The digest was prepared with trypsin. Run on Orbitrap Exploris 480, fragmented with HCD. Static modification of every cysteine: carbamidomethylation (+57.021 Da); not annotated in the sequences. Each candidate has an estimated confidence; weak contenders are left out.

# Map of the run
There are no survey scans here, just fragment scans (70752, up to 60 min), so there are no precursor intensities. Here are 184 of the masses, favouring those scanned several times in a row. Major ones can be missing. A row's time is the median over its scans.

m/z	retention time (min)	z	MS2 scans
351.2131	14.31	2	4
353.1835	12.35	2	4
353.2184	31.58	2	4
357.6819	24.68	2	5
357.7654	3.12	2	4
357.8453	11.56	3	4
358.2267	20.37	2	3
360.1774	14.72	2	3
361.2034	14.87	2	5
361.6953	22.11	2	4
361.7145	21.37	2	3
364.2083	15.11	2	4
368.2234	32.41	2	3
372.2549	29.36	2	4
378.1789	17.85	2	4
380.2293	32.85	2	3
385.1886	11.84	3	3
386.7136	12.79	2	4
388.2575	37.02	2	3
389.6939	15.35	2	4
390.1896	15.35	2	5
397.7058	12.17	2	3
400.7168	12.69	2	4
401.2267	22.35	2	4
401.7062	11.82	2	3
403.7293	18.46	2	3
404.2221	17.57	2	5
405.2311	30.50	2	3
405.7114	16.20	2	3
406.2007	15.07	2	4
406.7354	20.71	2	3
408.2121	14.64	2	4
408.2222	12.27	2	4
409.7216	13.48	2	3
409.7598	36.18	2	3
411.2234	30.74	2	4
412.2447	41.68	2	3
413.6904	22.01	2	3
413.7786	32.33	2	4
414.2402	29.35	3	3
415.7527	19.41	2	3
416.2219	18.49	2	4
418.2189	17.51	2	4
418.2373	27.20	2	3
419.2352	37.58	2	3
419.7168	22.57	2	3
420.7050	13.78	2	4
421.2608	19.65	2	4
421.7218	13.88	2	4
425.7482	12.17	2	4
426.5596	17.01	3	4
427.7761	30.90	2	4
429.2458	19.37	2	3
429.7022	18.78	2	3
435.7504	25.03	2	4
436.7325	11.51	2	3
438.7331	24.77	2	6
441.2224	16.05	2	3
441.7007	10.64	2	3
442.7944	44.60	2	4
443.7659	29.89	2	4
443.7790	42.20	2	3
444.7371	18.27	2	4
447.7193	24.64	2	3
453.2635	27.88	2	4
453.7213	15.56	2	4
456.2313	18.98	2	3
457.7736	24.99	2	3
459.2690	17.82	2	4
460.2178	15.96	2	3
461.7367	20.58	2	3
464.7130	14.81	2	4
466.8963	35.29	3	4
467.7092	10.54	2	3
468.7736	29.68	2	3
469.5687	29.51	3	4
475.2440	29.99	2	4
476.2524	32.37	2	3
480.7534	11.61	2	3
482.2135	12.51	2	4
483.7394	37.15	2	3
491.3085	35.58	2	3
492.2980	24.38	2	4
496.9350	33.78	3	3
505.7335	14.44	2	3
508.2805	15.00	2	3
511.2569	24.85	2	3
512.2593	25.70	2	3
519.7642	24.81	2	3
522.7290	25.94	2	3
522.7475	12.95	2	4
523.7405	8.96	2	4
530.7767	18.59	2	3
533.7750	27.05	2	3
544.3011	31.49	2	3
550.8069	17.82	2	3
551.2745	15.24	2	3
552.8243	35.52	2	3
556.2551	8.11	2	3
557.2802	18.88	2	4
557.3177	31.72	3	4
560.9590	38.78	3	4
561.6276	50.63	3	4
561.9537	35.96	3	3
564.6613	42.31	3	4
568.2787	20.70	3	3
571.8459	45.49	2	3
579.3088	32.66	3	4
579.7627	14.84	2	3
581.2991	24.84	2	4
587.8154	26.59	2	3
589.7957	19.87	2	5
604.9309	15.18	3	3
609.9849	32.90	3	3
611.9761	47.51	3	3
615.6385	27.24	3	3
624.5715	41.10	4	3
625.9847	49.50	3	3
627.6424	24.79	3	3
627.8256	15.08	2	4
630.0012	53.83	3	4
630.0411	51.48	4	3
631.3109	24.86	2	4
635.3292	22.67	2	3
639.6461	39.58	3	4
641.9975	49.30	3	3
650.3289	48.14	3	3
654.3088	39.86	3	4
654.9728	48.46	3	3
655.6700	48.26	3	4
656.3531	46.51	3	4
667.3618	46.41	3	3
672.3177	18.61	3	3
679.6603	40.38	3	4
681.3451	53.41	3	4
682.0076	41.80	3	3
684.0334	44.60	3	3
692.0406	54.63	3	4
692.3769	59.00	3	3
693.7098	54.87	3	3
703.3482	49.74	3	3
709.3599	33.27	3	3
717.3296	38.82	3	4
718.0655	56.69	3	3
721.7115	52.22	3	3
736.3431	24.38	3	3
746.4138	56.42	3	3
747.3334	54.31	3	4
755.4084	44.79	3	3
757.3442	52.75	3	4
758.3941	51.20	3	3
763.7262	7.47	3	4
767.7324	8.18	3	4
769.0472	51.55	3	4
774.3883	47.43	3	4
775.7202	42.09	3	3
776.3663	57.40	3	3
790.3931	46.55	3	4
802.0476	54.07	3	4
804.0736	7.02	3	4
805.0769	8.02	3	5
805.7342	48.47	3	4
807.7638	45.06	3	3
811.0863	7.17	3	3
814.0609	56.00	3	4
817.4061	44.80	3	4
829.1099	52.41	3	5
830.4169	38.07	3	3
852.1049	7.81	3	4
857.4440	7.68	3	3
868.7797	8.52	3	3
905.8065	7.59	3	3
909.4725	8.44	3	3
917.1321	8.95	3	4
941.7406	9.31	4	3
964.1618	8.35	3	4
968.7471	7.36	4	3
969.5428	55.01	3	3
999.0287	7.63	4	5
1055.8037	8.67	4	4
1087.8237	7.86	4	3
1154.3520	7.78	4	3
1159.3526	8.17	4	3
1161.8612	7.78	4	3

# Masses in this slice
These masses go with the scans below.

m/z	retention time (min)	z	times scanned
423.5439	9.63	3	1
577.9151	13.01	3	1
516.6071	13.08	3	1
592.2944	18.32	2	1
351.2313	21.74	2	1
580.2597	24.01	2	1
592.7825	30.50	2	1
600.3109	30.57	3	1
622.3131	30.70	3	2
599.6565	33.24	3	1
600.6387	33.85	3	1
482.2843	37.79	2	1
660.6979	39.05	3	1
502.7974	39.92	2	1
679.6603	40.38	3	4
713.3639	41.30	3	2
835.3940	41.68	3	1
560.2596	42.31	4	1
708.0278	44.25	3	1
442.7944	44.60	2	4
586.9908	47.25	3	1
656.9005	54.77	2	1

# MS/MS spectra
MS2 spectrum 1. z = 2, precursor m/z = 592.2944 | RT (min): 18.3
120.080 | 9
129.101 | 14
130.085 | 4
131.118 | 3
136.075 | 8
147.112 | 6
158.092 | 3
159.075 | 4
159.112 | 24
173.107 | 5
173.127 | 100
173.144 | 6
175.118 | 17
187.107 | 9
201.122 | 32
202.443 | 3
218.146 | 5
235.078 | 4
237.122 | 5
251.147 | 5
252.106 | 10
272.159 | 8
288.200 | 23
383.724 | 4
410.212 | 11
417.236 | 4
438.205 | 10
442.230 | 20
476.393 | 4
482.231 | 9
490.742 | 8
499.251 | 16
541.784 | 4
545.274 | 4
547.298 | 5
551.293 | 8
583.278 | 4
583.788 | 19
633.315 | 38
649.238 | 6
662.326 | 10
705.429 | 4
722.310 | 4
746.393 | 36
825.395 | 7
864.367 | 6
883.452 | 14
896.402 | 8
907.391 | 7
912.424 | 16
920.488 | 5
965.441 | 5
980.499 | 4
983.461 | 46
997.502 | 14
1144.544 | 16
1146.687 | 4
Fragment matches:
129.101 → y1-H2O
130.085 → y1-NH3
136.075 → immonium Y
147.112 → y1
173.127 → a2
201.122 → b2
218.146 → y2
272.159 → b3
547.298 → y5
583.278 → parent-H2O^2
583.788 → parent-NH3^2
662.326 → y6
825.395 → y7
912.424 → y8
965.441 → y9-H2O
983.461 → y9
Rank 1: TVASYDETVAK
How sure: 0.99

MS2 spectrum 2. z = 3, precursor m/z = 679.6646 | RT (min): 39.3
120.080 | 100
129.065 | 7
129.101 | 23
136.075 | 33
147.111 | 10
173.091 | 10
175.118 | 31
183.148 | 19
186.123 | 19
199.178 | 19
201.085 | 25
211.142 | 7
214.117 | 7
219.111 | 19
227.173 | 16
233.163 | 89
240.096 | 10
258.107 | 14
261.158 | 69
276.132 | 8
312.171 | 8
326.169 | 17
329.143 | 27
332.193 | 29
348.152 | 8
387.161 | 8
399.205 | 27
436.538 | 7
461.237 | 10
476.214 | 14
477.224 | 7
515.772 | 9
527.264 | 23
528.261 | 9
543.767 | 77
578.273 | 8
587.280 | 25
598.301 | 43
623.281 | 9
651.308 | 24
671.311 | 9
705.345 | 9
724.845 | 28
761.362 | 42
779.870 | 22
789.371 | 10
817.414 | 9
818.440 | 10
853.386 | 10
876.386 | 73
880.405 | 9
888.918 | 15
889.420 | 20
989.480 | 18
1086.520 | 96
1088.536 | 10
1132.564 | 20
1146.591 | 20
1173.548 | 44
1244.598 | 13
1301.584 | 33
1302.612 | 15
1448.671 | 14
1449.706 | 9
Fragment matches: none
Rank 1: unidentified

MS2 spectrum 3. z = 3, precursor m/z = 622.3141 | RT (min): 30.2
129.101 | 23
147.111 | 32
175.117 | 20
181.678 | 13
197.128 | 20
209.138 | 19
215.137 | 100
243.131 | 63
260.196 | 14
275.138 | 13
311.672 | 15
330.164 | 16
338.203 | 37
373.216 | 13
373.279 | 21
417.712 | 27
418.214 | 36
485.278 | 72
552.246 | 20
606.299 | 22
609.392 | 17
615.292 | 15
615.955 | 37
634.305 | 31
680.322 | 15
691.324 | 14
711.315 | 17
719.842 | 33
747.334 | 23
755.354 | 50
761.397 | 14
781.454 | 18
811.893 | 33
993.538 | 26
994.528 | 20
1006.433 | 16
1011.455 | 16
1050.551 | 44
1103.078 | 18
Fragment matches:
129.101 → y1-H2O
147.111 → y1
215.137 → a2
243.131 → b2
260.196 → y2
338.203 → b3-H2O
373.279 → y3
634.305 → y12^2
691.324 → y13^2
711.315 → y14-NH3^2
719.842 → y14^2
755.354 → y15^2
781.454 → y7
811.893 → y16^2
993.538 → y9
1050.551 → y10
Rank 1: EIIAGNGCGPN(+0.98)GDHVLLK
How sure: 0.95

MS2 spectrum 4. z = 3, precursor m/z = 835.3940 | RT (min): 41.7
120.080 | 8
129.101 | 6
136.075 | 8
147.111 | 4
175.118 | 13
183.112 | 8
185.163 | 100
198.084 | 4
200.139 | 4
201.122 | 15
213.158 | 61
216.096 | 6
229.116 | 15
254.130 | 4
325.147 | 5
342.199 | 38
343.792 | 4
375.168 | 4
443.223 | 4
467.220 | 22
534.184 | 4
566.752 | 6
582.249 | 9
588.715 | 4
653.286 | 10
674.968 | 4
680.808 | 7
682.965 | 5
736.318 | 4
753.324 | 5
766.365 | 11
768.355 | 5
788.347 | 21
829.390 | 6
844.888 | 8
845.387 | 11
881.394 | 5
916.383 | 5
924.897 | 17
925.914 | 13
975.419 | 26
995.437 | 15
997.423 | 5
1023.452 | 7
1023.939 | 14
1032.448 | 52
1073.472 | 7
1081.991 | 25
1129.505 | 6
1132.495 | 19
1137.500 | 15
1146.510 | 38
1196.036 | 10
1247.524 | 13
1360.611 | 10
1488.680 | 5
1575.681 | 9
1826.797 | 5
Fragment matches:
136.075 → immonium Y
175.118 → y1
183.112 → internal LS-H2O
185.163 → a2
198.084 → internal NT-H2O
201.122 → internal LS
213.158 → b2
216.096 → internal NT
229.116 → internal VE
342.199 → b3
375.168 → y6-NH3^2
467.220 → y3
566.752 → y9^2
582.249 → y4
653.286 → y5
680.808 → y11^2
736.318 → y12-NH3^2
766.365 → y6
788.347 → y13^2
829.390 → parent-H2O^3
844.888 → y14^2
845.387 → y14^2 isotope
881.394 → y7
916.383 → y15-NH3^2
924.897 → y15^2
975.419 → y16^2
995.437 → y8
1023.452 → y17-H2O^2
1023.939 → y17-NH3^2
1032.448 → y17^2
1073.472 → y18-NH3^2
1081.991 → y18^2
1132.495 → y9
1137.500 → y19-H2O^2
1146.510 → y19^2
1196.036 → y20^2
1247.524 → y10
1360.611 → y11
1488.680 → y12
1575.681 → y13
Rank 1: LVEVNTCLSQLDHNDLADYER
How sure: 0.99

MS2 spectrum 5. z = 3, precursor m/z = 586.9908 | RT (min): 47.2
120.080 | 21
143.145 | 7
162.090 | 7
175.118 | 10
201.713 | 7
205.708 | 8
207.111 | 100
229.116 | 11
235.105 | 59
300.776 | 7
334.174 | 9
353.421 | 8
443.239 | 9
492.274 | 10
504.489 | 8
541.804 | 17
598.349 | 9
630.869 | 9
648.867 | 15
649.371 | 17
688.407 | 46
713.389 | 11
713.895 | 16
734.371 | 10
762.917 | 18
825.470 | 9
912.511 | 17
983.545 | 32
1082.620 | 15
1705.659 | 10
Fragment matches:
120.080 → immonium F
175.118 → y1
207.111 → a2
229.116 → internal VE
235.105 → b2
334.174 → b3
492.274 → y9^2
541.804 → y10^2
598.349 → y11^2
648.867 → y12^2
649.371 → y12^2 isotope
688.407 → y6
713.389 → y13^2
713.895 → y13^2 isotope
734.371 → b14-H2O^2
762.917 → y14^2
825.470 → y7
912.511 → y8
983.545 → y9
1082.620 → y10
Rank 1: SFVETLVASHPGFIVR
How sure: 0.99

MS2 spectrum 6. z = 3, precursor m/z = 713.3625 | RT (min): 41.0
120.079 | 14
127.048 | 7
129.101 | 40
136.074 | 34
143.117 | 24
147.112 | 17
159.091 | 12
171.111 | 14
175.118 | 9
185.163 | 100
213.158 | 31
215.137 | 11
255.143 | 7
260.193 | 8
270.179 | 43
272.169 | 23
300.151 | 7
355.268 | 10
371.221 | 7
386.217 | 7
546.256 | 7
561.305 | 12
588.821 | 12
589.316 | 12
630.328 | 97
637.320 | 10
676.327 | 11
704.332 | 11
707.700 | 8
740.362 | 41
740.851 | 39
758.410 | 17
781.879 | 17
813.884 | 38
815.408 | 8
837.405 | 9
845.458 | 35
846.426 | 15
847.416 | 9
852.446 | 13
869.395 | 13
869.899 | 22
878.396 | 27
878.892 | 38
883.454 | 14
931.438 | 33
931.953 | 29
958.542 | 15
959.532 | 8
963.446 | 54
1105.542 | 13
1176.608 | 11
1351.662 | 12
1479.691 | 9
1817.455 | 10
Fragment matches:
120.079 → immonium F
136.074 → immonium Y
143.117 → internal GL-CO
171.111 → internal GL
175.118 → y1
185.163 → a2
213.158 → b2
255.143 → y2-NH3
270.179 → b3
272.169 → y2
300.151 → internal GLE
386.217 → y3
561.305 → y9^2
630.328 → y5
676.327 → y11^2
740.362 → y13^2
781.879 → y14-CH4SO^2
813.884 → y14^2
845.458 → y7
869.395 → y15-H2O^2
869.899 → y15-H2O^2 isotope
878.396 → y15^2
878.892 → y15^2 isotope
958.542 → y8
963.446 → y17^2
1351.662 → y11
Rank 1: IVGLEM(+15.99)GADDYLSKPFNPR
How sure: 0.90

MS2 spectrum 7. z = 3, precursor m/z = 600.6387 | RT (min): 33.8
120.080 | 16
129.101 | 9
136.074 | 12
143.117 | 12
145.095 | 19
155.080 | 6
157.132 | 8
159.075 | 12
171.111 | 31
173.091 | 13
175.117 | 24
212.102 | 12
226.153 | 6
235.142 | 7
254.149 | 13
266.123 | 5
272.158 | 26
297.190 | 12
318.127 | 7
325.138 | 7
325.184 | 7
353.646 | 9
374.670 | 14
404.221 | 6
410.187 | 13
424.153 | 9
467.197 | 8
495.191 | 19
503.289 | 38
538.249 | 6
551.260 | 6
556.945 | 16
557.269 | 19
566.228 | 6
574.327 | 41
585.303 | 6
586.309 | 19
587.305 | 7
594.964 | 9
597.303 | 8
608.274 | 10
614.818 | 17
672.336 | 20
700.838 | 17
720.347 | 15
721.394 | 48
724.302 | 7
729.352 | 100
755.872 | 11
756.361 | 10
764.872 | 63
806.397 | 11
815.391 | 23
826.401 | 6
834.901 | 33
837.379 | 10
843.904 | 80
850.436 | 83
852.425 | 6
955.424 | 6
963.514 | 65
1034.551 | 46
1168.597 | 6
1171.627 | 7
Fragment matches:
120.080 → immonium F
143.117 → a2
145.095 → internal TA-CO
155.080 → internal TA-H2O
159.075 → internal GT
171.111 → b2
173.091 → internal TA
175.117 → y1
254.149 → b3-H2O
266.123 → internal GHA
272.158 → b3
325.184 → b4-H2O
374.670 → b9-H2O^2
410.187 → b10-H2O^2
503.289 → y5
574.327 → y6
586.309 → y11^2
594.964 → parent-NH3^3
614.818 → y12^2
672.336 → y13^2
700.838 → y14^2
720.347 → y15-H2O^2
721.394 → y7
729.352 → y15^2
755.872 → y16-H2O^2
756.361 → y16-NH3^2
764.872 → y16^2
806.397 → y17-H2O^2
815.391 → y17^2
834.901 → y18-H2O^2
837.379 → b10
843.904 → y18^2
850.436 → y8
963.514 → y9
1034.551 → y10
Rank 1: IGTAGGN(+0.98)GHAIEFAGSAIR
How sure: 0.99

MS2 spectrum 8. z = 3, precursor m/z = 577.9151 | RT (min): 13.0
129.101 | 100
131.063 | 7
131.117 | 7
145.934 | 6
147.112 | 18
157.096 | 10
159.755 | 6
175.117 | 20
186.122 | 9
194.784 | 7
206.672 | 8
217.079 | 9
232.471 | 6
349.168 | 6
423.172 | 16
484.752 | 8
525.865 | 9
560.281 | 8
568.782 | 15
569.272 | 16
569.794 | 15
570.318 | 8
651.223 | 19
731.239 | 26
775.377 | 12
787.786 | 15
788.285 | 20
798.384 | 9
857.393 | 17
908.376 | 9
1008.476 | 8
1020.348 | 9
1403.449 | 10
Fragment matches: none
Rank 1: not identified

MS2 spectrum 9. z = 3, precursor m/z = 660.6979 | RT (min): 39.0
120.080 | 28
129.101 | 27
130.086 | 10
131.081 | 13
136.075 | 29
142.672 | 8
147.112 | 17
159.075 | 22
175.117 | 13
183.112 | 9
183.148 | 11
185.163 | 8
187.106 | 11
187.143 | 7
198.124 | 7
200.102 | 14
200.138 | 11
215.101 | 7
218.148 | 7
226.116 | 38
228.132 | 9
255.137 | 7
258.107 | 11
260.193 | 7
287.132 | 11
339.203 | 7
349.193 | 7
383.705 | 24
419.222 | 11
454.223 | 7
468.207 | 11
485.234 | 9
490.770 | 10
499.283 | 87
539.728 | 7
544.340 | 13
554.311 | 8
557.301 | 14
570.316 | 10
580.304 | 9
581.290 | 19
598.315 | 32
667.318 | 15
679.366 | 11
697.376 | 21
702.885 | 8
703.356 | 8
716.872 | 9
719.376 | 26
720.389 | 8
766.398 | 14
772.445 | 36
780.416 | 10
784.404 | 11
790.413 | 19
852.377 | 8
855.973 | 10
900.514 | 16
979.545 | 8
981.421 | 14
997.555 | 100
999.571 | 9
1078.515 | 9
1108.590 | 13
Fragment matches:
129.101 → y1-H2O
130.086 → y1-NH3
147.112 → y1
198.124 → internal PQ-CO
200.138 → a2
218.148 → y2
226.116 → internal PQ
228.132 → b2
258.107 → internal EQ
287.132 → internal TAN
454.223 → internal PQID
468.207 → b4-NH3
485.234 → b4
490.770 → y10-NH3^2
499.283 → y10^2
544.340 → y6
570.316 → a5
580.304 → b5-H2O
581.290 → b5-NH3
598.315 → b5
679.366 → b6-H2O
697.376 → b6
772.445 → y8
780.416 → b7-H2O
900.514 → y9
979.545 → y10-H2O
997.555 → y10
Rank 1: QVEQLVTANPQIDAAALAK
How sure: 0.99
Looks chimeric with: ADEAHSIGAEPLAGYLNPR, charge 3, m/z 661.00; its peaks: y1 175.117, y6 719.376, y7 790.413, b9 852.377, b10 981.421

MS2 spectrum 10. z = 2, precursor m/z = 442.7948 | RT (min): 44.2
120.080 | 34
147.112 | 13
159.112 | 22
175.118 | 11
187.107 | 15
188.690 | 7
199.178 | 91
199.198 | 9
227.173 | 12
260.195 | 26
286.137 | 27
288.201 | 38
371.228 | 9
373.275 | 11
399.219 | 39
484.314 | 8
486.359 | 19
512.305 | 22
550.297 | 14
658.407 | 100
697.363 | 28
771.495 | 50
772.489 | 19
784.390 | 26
Fragment matches:
147.112 → y1
199.178 → a2
227.173 → b2
260.195 → y2
286.137 → internal LGD
371.228 → a4
373.275 → y3
399.219 → b4
486.359 → y4
512.305 → b5
658.407 → y6
771.495 → y7
Rank 1: LLGDILLK
How sure: 0.90

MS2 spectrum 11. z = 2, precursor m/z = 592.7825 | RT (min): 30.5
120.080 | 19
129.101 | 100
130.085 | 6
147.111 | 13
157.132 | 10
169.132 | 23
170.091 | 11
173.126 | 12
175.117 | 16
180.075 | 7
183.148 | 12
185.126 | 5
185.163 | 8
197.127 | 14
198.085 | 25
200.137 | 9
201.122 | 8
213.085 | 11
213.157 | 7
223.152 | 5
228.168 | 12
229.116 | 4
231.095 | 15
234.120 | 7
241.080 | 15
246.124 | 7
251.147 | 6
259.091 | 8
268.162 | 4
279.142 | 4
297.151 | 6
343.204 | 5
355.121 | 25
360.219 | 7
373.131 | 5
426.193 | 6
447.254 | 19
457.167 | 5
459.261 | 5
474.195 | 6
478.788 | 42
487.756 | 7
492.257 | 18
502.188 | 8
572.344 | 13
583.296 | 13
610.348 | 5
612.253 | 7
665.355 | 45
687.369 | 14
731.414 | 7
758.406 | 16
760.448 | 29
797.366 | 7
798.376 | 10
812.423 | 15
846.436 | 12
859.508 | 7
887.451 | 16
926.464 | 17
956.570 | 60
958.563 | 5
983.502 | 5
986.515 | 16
Fragment matches:
120.080 → immonium F
129.101 → y1-H2O
130.085 → y1-NH3
147.111 → y1
228.168 → y2-H2O
231.095 → a2
241.080 → b2-H2O
259.091 → b2
355.121 → b3-H2O
360.219 → y4
373.131 → b3
447.254 → y5
502.188 → b4-H2O
665.355 → y7
812.423 → y8
926.464 → y9
Rank 1: EENFAFSGGVK
How sure: 0.99

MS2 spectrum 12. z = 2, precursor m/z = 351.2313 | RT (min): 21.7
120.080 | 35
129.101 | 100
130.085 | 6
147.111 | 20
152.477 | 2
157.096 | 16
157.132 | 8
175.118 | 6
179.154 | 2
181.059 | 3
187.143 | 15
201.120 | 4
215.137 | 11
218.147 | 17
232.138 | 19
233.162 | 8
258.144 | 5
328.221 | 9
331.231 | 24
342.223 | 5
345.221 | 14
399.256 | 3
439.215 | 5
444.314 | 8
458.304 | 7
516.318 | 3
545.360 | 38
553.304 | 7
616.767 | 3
Fragment matches:
129.101 → a2
130.085 → y1-NH3
147.111 → y1
157.096 → b2
187.143 → internal TI-CO
201.120 → y2-NH3
215.137 → internal TI
218.147 → y2
258.144 → b3
328.221 → internal TIL
331.231 → y3
342.223 → parent-H2O^2
399.256 → internal TILA
444.314 → y4
545.360 → y5
Rank 1: GVTILAK
How sure: 0.98

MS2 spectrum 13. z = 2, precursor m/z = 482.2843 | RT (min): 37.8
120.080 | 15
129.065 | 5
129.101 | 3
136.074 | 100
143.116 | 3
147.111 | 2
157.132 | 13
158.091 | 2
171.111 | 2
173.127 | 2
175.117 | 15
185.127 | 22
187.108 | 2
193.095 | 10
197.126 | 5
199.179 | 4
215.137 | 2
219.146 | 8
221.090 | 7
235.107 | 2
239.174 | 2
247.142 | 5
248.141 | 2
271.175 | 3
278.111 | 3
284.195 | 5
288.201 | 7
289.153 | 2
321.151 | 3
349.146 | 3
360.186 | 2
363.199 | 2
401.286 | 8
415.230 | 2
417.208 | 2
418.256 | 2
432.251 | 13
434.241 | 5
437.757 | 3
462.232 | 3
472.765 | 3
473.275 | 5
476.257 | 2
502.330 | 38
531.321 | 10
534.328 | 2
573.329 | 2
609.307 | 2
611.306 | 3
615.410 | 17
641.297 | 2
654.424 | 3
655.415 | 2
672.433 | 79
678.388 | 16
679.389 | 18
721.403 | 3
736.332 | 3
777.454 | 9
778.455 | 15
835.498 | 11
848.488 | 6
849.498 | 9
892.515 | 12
Fragment matches:
129.065 → b2
136.074 → immonium Y
143.116 → internal GL-CO
158.091 → y1-NH3
171.111 → internal GL
175.117 → y1
193.095 → internal GY-CO
197.126 → internal LT-H2O
215.137 → internal LT
221.090 → internal GY
271.175 → y2-NH3
278.111 → internal GYG
288.201 → y2
321.151 → a4
349.146 → b4
401.286 → y3
418.256 → y7^2
437.757 → y8-H2O^2
462.232 → b5
473.275 → parent-H2O^2
502.330 → y4
615.410 → y5
654.424 → y6-H2O
655.415 → y6-NH3
672.433 → y6
835.498 → y7
892.515 → y8
Rank 1: AGYGLTLLR
How sure: 0.99

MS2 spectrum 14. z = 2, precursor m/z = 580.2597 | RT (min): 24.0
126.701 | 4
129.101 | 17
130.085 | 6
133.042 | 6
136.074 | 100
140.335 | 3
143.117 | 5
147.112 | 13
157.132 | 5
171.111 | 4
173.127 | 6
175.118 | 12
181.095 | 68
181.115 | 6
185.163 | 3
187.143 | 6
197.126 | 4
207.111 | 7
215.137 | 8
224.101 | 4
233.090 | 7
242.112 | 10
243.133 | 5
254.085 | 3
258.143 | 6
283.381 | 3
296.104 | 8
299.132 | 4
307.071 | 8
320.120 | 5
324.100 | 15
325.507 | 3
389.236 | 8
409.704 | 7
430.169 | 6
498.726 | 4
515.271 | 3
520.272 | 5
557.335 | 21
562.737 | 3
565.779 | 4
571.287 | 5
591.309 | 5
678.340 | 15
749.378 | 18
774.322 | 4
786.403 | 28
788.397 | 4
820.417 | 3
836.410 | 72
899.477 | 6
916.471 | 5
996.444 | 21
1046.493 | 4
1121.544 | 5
Fragment matches:
129.101 → y1-H2O
130.085 → y1-NH3
133.042 → immonium C(cam)
136.074 → immonium Y
147.112 → y1
215.137 → internal LE-CO
243.133 → internal LE
258.143 → y2-H2O
296.104 → a2
324.100 → b2
389.236 → y3
409.704 → y8-H2O^2
498.726 → y9^2
520.272 → y4
591.309 → y5
678.340 → y6
749.378 → y7
836.410 → y8
996.444 → y9
Rank 1: YCSASAMLEK
How sure: 0.99

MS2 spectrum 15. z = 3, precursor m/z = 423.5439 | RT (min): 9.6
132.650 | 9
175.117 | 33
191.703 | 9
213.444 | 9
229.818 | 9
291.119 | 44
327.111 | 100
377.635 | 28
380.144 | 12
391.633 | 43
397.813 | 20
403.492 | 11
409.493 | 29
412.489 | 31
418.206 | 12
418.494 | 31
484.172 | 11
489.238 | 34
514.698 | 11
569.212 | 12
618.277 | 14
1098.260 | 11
Fragment matches: none
Rank 1: no peptide assigned

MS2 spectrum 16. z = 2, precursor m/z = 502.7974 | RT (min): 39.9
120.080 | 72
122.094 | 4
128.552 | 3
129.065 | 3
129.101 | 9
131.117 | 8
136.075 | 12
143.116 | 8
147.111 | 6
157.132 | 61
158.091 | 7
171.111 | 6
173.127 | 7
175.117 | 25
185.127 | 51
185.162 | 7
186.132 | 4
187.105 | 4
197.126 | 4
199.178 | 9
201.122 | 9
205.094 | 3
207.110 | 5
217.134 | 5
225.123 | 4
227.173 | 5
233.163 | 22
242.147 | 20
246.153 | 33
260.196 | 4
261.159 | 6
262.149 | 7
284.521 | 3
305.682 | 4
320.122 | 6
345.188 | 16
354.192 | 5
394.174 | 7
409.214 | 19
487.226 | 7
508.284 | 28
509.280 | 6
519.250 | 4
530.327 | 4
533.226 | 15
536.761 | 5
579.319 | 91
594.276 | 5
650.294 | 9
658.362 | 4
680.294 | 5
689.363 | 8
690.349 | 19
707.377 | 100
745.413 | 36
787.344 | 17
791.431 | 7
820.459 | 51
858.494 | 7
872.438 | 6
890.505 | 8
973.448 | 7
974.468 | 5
Fragment matches:
120.080 → immonium F
143.116 → internal AV-CO
157.132 → a2
158.091 → y1-NH3
171.111 → internal AV
175.117 → y1
185.127 → b2
186.132 → b2 isotope
199.178 → internal LI-CO
227.173 → internal LI
242.147 → internal IQ
262.149 → y2
345.188 → y6-H2O^2
354.192 → y6^2
409.214 → y3
508.284 → y4
579.319 → y5
689.363 → y6-H2O
690.349 → y6-NH3
707.377 → y6
820.459 → y7
Rank 1: ALIQAVFSR
How sure: 0.99

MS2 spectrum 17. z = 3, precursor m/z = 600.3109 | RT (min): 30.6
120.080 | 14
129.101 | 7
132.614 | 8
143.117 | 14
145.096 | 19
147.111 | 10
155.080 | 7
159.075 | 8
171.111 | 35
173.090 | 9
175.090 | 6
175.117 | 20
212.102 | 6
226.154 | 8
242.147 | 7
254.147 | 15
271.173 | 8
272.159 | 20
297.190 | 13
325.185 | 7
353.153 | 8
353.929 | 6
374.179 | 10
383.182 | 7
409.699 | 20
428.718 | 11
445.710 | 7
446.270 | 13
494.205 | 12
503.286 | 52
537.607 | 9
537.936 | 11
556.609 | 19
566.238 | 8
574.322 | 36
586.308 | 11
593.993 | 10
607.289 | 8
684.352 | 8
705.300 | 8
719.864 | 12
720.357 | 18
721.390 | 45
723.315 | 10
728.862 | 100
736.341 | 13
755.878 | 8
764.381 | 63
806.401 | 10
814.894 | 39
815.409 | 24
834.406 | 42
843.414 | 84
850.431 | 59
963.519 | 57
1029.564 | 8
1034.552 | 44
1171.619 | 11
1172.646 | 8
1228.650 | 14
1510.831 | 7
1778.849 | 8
Compared with scan 7, this peptide measures about 0.98 Da lighter. The peaks in common include that scan's y1, y5, y6, y7, y8, y9, y10 and y11^2. Moved by the same mass, divided by the ion's charge: that scan's y15^2 to 728.862, y16^2 to 764.381, y17^2 to 814.894, y18^2 to 843.414.
Fragment matches:
120.080 → immonium F
143.117 → a2
145.096 → internal TA-CO
155.080 → internal TA-H2O
159.075 → internal GT
171.111 → b2
173.090 → internal TA
175.117 → y1
254.147 → b3-H2O
271.173 → y2-NH3
272.159 → b3
325.185 → b4-H2O
374.179 → b9-H2O^2
383.182 → b9^2
409.699 → b10-H2O^2
446.270 → y4
503.286 → y5
574.322 → y6
586.308 → y11^2
719.864 → y15-H2O^2
720.357 → y15-NH3^2
721.390 → y7
728.862 → y15^2
755.878 → y16-NH3^2
764.381 → y16^2
806.401 → y17-NH3^2
814.894 → y17^2
834.406 → y18-H2O^2
843.414 → y18^2
850.431 → y8
963.519 → y9
1034.552 → y10
1171.619 → y11
1228.650 → y12
Rank 1: IGTAGGNGHAIEFAGSAIR
How sure: 0.99

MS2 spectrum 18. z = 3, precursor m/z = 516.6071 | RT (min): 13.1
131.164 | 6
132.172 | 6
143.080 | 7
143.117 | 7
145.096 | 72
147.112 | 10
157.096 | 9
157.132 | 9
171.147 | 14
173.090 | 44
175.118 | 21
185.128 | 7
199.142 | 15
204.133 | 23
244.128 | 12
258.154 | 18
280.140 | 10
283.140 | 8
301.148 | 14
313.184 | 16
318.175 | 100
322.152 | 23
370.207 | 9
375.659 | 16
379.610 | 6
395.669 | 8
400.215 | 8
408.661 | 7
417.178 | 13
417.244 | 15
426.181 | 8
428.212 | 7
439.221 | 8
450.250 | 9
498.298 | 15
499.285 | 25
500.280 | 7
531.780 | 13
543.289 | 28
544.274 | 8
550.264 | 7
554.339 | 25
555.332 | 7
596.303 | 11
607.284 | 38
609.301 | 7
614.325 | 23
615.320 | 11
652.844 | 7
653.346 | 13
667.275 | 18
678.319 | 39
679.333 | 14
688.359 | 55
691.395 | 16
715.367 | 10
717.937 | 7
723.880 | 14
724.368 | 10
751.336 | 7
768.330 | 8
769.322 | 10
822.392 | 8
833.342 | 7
Fragment matches:
145.096 → a2
147.112 → y1
173.090 → b2
204.133 → y2
244.128 → b3
450.250 → y8^2
531.780 → y9^2
554.339 → y5
596.303 → y10^2
652.844 → y11^2
688.359 → y12^2
691.395 → y6
715.367 → y13-NH3^2
723.880 → y13^2
Rank 1: TAALEYHAHPRPGK
How sure: 0.99

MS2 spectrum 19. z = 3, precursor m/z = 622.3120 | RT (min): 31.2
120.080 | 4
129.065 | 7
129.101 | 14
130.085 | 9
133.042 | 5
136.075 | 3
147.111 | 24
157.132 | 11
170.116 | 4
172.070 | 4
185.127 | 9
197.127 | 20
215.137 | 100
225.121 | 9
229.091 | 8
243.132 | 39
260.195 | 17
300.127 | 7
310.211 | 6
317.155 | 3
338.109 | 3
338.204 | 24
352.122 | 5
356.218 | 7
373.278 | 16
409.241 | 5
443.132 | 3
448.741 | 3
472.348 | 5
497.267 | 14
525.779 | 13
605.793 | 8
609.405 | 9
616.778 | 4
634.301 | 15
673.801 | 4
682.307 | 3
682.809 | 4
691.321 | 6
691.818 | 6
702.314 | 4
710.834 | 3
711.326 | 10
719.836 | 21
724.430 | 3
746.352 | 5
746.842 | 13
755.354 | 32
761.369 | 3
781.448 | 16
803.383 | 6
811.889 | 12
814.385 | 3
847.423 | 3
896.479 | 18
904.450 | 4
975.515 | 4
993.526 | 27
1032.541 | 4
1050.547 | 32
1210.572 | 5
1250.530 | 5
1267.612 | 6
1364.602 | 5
Same precursor as scan 3. Shared peaks include that scan's y7, y9, y10, y12^2, y13^2, y14^2, y15^2 and y16^2.
Fragment matches:
129.065 → internal AG
129.101 → y1-H2O
130.085 → y1-NH3
133.042 → immonium C(cam)
147.111 → y1
157.132 → internal IA-CO
172.070 → internal GN
185.127 → internal IA
215.137 → a2
225.121 → b2-H2O
229.091 → internal GNG
243.132 → b2
260.195 → y2
300.127 → internal AGNG
338.204 → b3-H2O
356.218 → b3
373.278 → y3
409.241 → b4-H2O
448.741 → y8^2
472.348 → y4
497.267 → y9^2
525.779 → y10^2
605.793 → y11^2
609.405 → y5
634.301 → y12^2
682.809 → y13-NH3^2
691.321 → y13^2
691.818 → y13^2 isotope
710.834 → y14-H2O^2
711.326 → y14-NH3^2
719.836 → y14^2
724.430 → y6
746.352 → y15-H2O^2
746.842 → y15-NH3^2
755.354 → y15^2
781.448 → y7
803.383 → y16-NH3^2
811.889 → y16^2
896.479 → y8
975.515 → y9-H2O
993.526 → y9
1032.541 → y10-H2O
1050.547 → y10
1210.572 → y11
1267.612 → y12
1364.602 → y13-NH3
Rank 1: EIIAGNGCGPN(+0.98)GDHVLLK
How sure: 0.99

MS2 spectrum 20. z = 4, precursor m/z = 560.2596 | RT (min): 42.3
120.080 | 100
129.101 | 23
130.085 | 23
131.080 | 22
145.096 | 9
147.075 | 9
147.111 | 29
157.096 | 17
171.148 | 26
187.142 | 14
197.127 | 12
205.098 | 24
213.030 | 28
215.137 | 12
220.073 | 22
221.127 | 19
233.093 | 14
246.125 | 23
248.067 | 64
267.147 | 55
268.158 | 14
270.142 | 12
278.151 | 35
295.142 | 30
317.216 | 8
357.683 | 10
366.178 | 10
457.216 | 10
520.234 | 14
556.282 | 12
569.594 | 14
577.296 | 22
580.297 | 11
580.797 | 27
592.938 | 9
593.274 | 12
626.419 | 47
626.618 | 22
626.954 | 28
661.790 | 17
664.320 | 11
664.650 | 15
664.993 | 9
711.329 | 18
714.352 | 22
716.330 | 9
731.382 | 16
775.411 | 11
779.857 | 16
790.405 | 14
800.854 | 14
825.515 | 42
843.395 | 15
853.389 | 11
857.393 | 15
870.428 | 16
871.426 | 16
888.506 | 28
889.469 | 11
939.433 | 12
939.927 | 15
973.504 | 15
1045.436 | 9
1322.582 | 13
Fragment matches:
120.080 → immonium F
129.101 → y1-H2O
130.085 → y1-NH3
147.111 → y1
220.073 → a2
248.067 → b2
278.151 → y2
357.683 → y6^2
457.216 → internal TAFH
520.234 → y13^3
577.296 → y5
592.938 → y15^3
593.274 → y15^3 isotope
626.618 → y16^3
626.954 → y16^3 isotope
661.790 → y11^2
664.320 → y17^3
664.650 → y17^3 isotope
711.329 → y12^2
714.352 → y6
779.857 → y13^2
843.395 → y7
853.389 → y14^2
939.433 → y16^2
939.927 → y16^2 isotope
1322.582 → y11
Rank 1: SCITAFHVTCAFEHGLEMK
How sure: 0.99

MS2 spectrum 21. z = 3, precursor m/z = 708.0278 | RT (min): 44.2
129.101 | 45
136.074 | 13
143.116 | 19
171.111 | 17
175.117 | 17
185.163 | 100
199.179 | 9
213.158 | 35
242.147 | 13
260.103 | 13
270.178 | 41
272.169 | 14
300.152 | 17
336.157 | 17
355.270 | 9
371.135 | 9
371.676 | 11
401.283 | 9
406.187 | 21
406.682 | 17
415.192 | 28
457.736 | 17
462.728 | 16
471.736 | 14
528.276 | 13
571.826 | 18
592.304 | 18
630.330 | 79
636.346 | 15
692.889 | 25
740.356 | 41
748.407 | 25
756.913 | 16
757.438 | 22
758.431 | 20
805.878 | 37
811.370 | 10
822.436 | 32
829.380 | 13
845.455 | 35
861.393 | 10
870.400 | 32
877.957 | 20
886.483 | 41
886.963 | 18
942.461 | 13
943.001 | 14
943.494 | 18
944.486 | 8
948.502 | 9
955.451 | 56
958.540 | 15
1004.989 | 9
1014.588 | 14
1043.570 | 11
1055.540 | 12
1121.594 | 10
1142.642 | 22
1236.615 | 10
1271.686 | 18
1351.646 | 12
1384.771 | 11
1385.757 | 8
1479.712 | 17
Compared with scan 6, the neutral mass is about 16.00 Da lighter. Recurring here: scan 6's b3, y1, y2, y5, y7, y8, y11 and y13^2. Moved by the same mass, divided by the ion's charge: that scan's y14^2 to 805.878, y15^2 to 870.400, y17^2 to 955.451.
Fragment matches:
136.074 → immonium Y
143.116 → internal GL-CO
171.111 → internal GL
175.117 → y1
185.163 → a2
213.158 → b2
260.103 → internal MGA
270.178 → b3
272.169 → y2
300.152 → internal GLE
630.330 → y5
740.356 → y13^2
758.431 → y6
805.878 → y14^2
845.455 → y7
861.393 → y15-H2O^2
870.400 → y15^2
955.451 → y17^2
958.540 → y8
1004.989 → y18^2
1121.594 → y9
1236.615 → y10
1351.646 → y11
1479.712 → y13
Rank 1: IVGLEMGADDYLSKPFNPR
How sure: 0.99

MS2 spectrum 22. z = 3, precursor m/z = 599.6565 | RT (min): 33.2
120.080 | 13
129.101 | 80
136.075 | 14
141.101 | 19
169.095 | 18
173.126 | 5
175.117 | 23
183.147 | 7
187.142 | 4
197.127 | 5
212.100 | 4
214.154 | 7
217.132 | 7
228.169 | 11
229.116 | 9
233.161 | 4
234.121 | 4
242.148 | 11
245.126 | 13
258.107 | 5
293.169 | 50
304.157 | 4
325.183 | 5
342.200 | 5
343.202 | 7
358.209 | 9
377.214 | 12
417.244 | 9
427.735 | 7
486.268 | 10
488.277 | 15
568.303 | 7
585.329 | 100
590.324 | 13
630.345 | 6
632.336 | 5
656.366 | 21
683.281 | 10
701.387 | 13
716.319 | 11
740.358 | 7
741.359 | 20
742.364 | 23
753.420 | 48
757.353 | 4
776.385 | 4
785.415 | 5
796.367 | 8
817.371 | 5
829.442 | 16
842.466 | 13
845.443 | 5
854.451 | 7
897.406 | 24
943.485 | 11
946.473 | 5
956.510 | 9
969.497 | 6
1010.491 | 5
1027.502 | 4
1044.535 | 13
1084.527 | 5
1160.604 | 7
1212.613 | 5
Fragment matches:
120.080 → immonium F
141.101 → internal PA-CO
169.095 → internal PA
175.117 → y1
214.154 → internal LQ-CO
217.132 → internal PF-CO
228.169 → b2
242.148 → internal LQ
245.126 → internal PF
293.169 → y5^2
304.157 → y2
358.209 → internal PFL
377.214 → y7^2
417.244 → y3
427.735 → y8^2
486.268 → internal PFLQ
488.277 → y4
568.303 → y5-NH3
585.329 → y5
656.366 → y6
716.319 → internal PFLQN(+0.98)D
753.420 → y7
776.385 → y14-H2O^2
854.451 → y8
943.485 → b8
969.497 → y9
1027.502 → b9-NH3
1044.535 → b9
1084.527 → y10
1212.613 → b11
Rank 1: VKPFLQN(+0.98)DTPAPAIER
How sure: 0.90
Next best: VKPFLQ(+0.98)NDTPAPAIER (0.10)

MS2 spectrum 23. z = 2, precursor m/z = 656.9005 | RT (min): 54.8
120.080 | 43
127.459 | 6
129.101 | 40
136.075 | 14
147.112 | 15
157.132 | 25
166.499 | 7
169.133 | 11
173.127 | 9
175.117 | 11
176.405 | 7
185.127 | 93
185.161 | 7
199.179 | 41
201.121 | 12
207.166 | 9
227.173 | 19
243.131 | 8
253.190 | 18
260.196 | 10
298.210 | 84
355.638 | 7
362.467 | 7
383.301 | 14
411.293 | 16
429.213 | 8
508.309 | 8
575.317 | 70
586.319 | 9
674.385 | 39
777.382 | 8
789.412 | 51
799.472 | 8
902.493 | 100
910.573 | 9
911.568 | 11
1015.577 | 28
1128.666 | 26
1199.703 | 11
Fragment matches:
129.101 → y1-H2O
147.112 → y1
157.132 → a2
185.127 → b2
199.179 → internal LI-CO
227.173 → internal LI
260.196 → y2
298.210 → b3
383.301 → a4
411.293 → b4
429.213 → internal PSML
575.317 → y5
674.385 → y6
789.412 → y7
902.493 → y8
1015.577 → y9
1128.666 → y10
1199.703 → y11
Rank 1: IALILDVPSMLK
How sure: 0.99

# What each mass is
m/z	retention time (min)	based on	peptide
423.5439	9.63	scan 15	not assigned
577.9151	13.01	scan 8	not assigned
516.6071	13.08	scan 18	TAALEYHAHPRPGK
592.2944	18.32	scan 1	TVASYDETVAK
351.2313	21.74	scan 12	GVTILAK
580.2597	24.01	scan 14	YCSASAMLEK
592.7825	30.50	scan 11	EENFAFSGGVK
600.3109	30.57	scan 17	IGTAGGNGHAIEFAGSAIR
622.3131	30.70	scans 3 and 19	EIIAGNGCGPN(+0.98)GDHVLLK
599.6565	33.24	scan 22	VKPFLQN(+0.98)DTPAPAIER (site uncertain)
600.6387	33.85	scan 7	IGTAGGN(+0.98)GHAIEFAGSAIR
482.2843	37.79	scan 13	AGYGLTLLR
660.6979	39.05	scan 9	QVEQLVTANPQIDAAALAK
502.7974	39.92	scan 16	ALIQAVFSR
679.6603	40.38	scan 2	not assigned
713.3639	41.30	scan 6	IVGLEM(+15.99)GADDYLSKPFNPR
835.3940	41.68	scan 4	LVEVNTCLSQLDHNDLADYER
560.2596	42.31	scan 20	SCITAFHVTCAFEHGLEMK
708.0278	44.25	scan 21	IVGLEMGADDYLSKPFNPR
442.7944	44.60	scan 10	LLGDILLK
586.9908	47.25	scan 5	SFVETLVASHPGFIVR
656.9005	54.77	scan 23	IALILDVPSMLK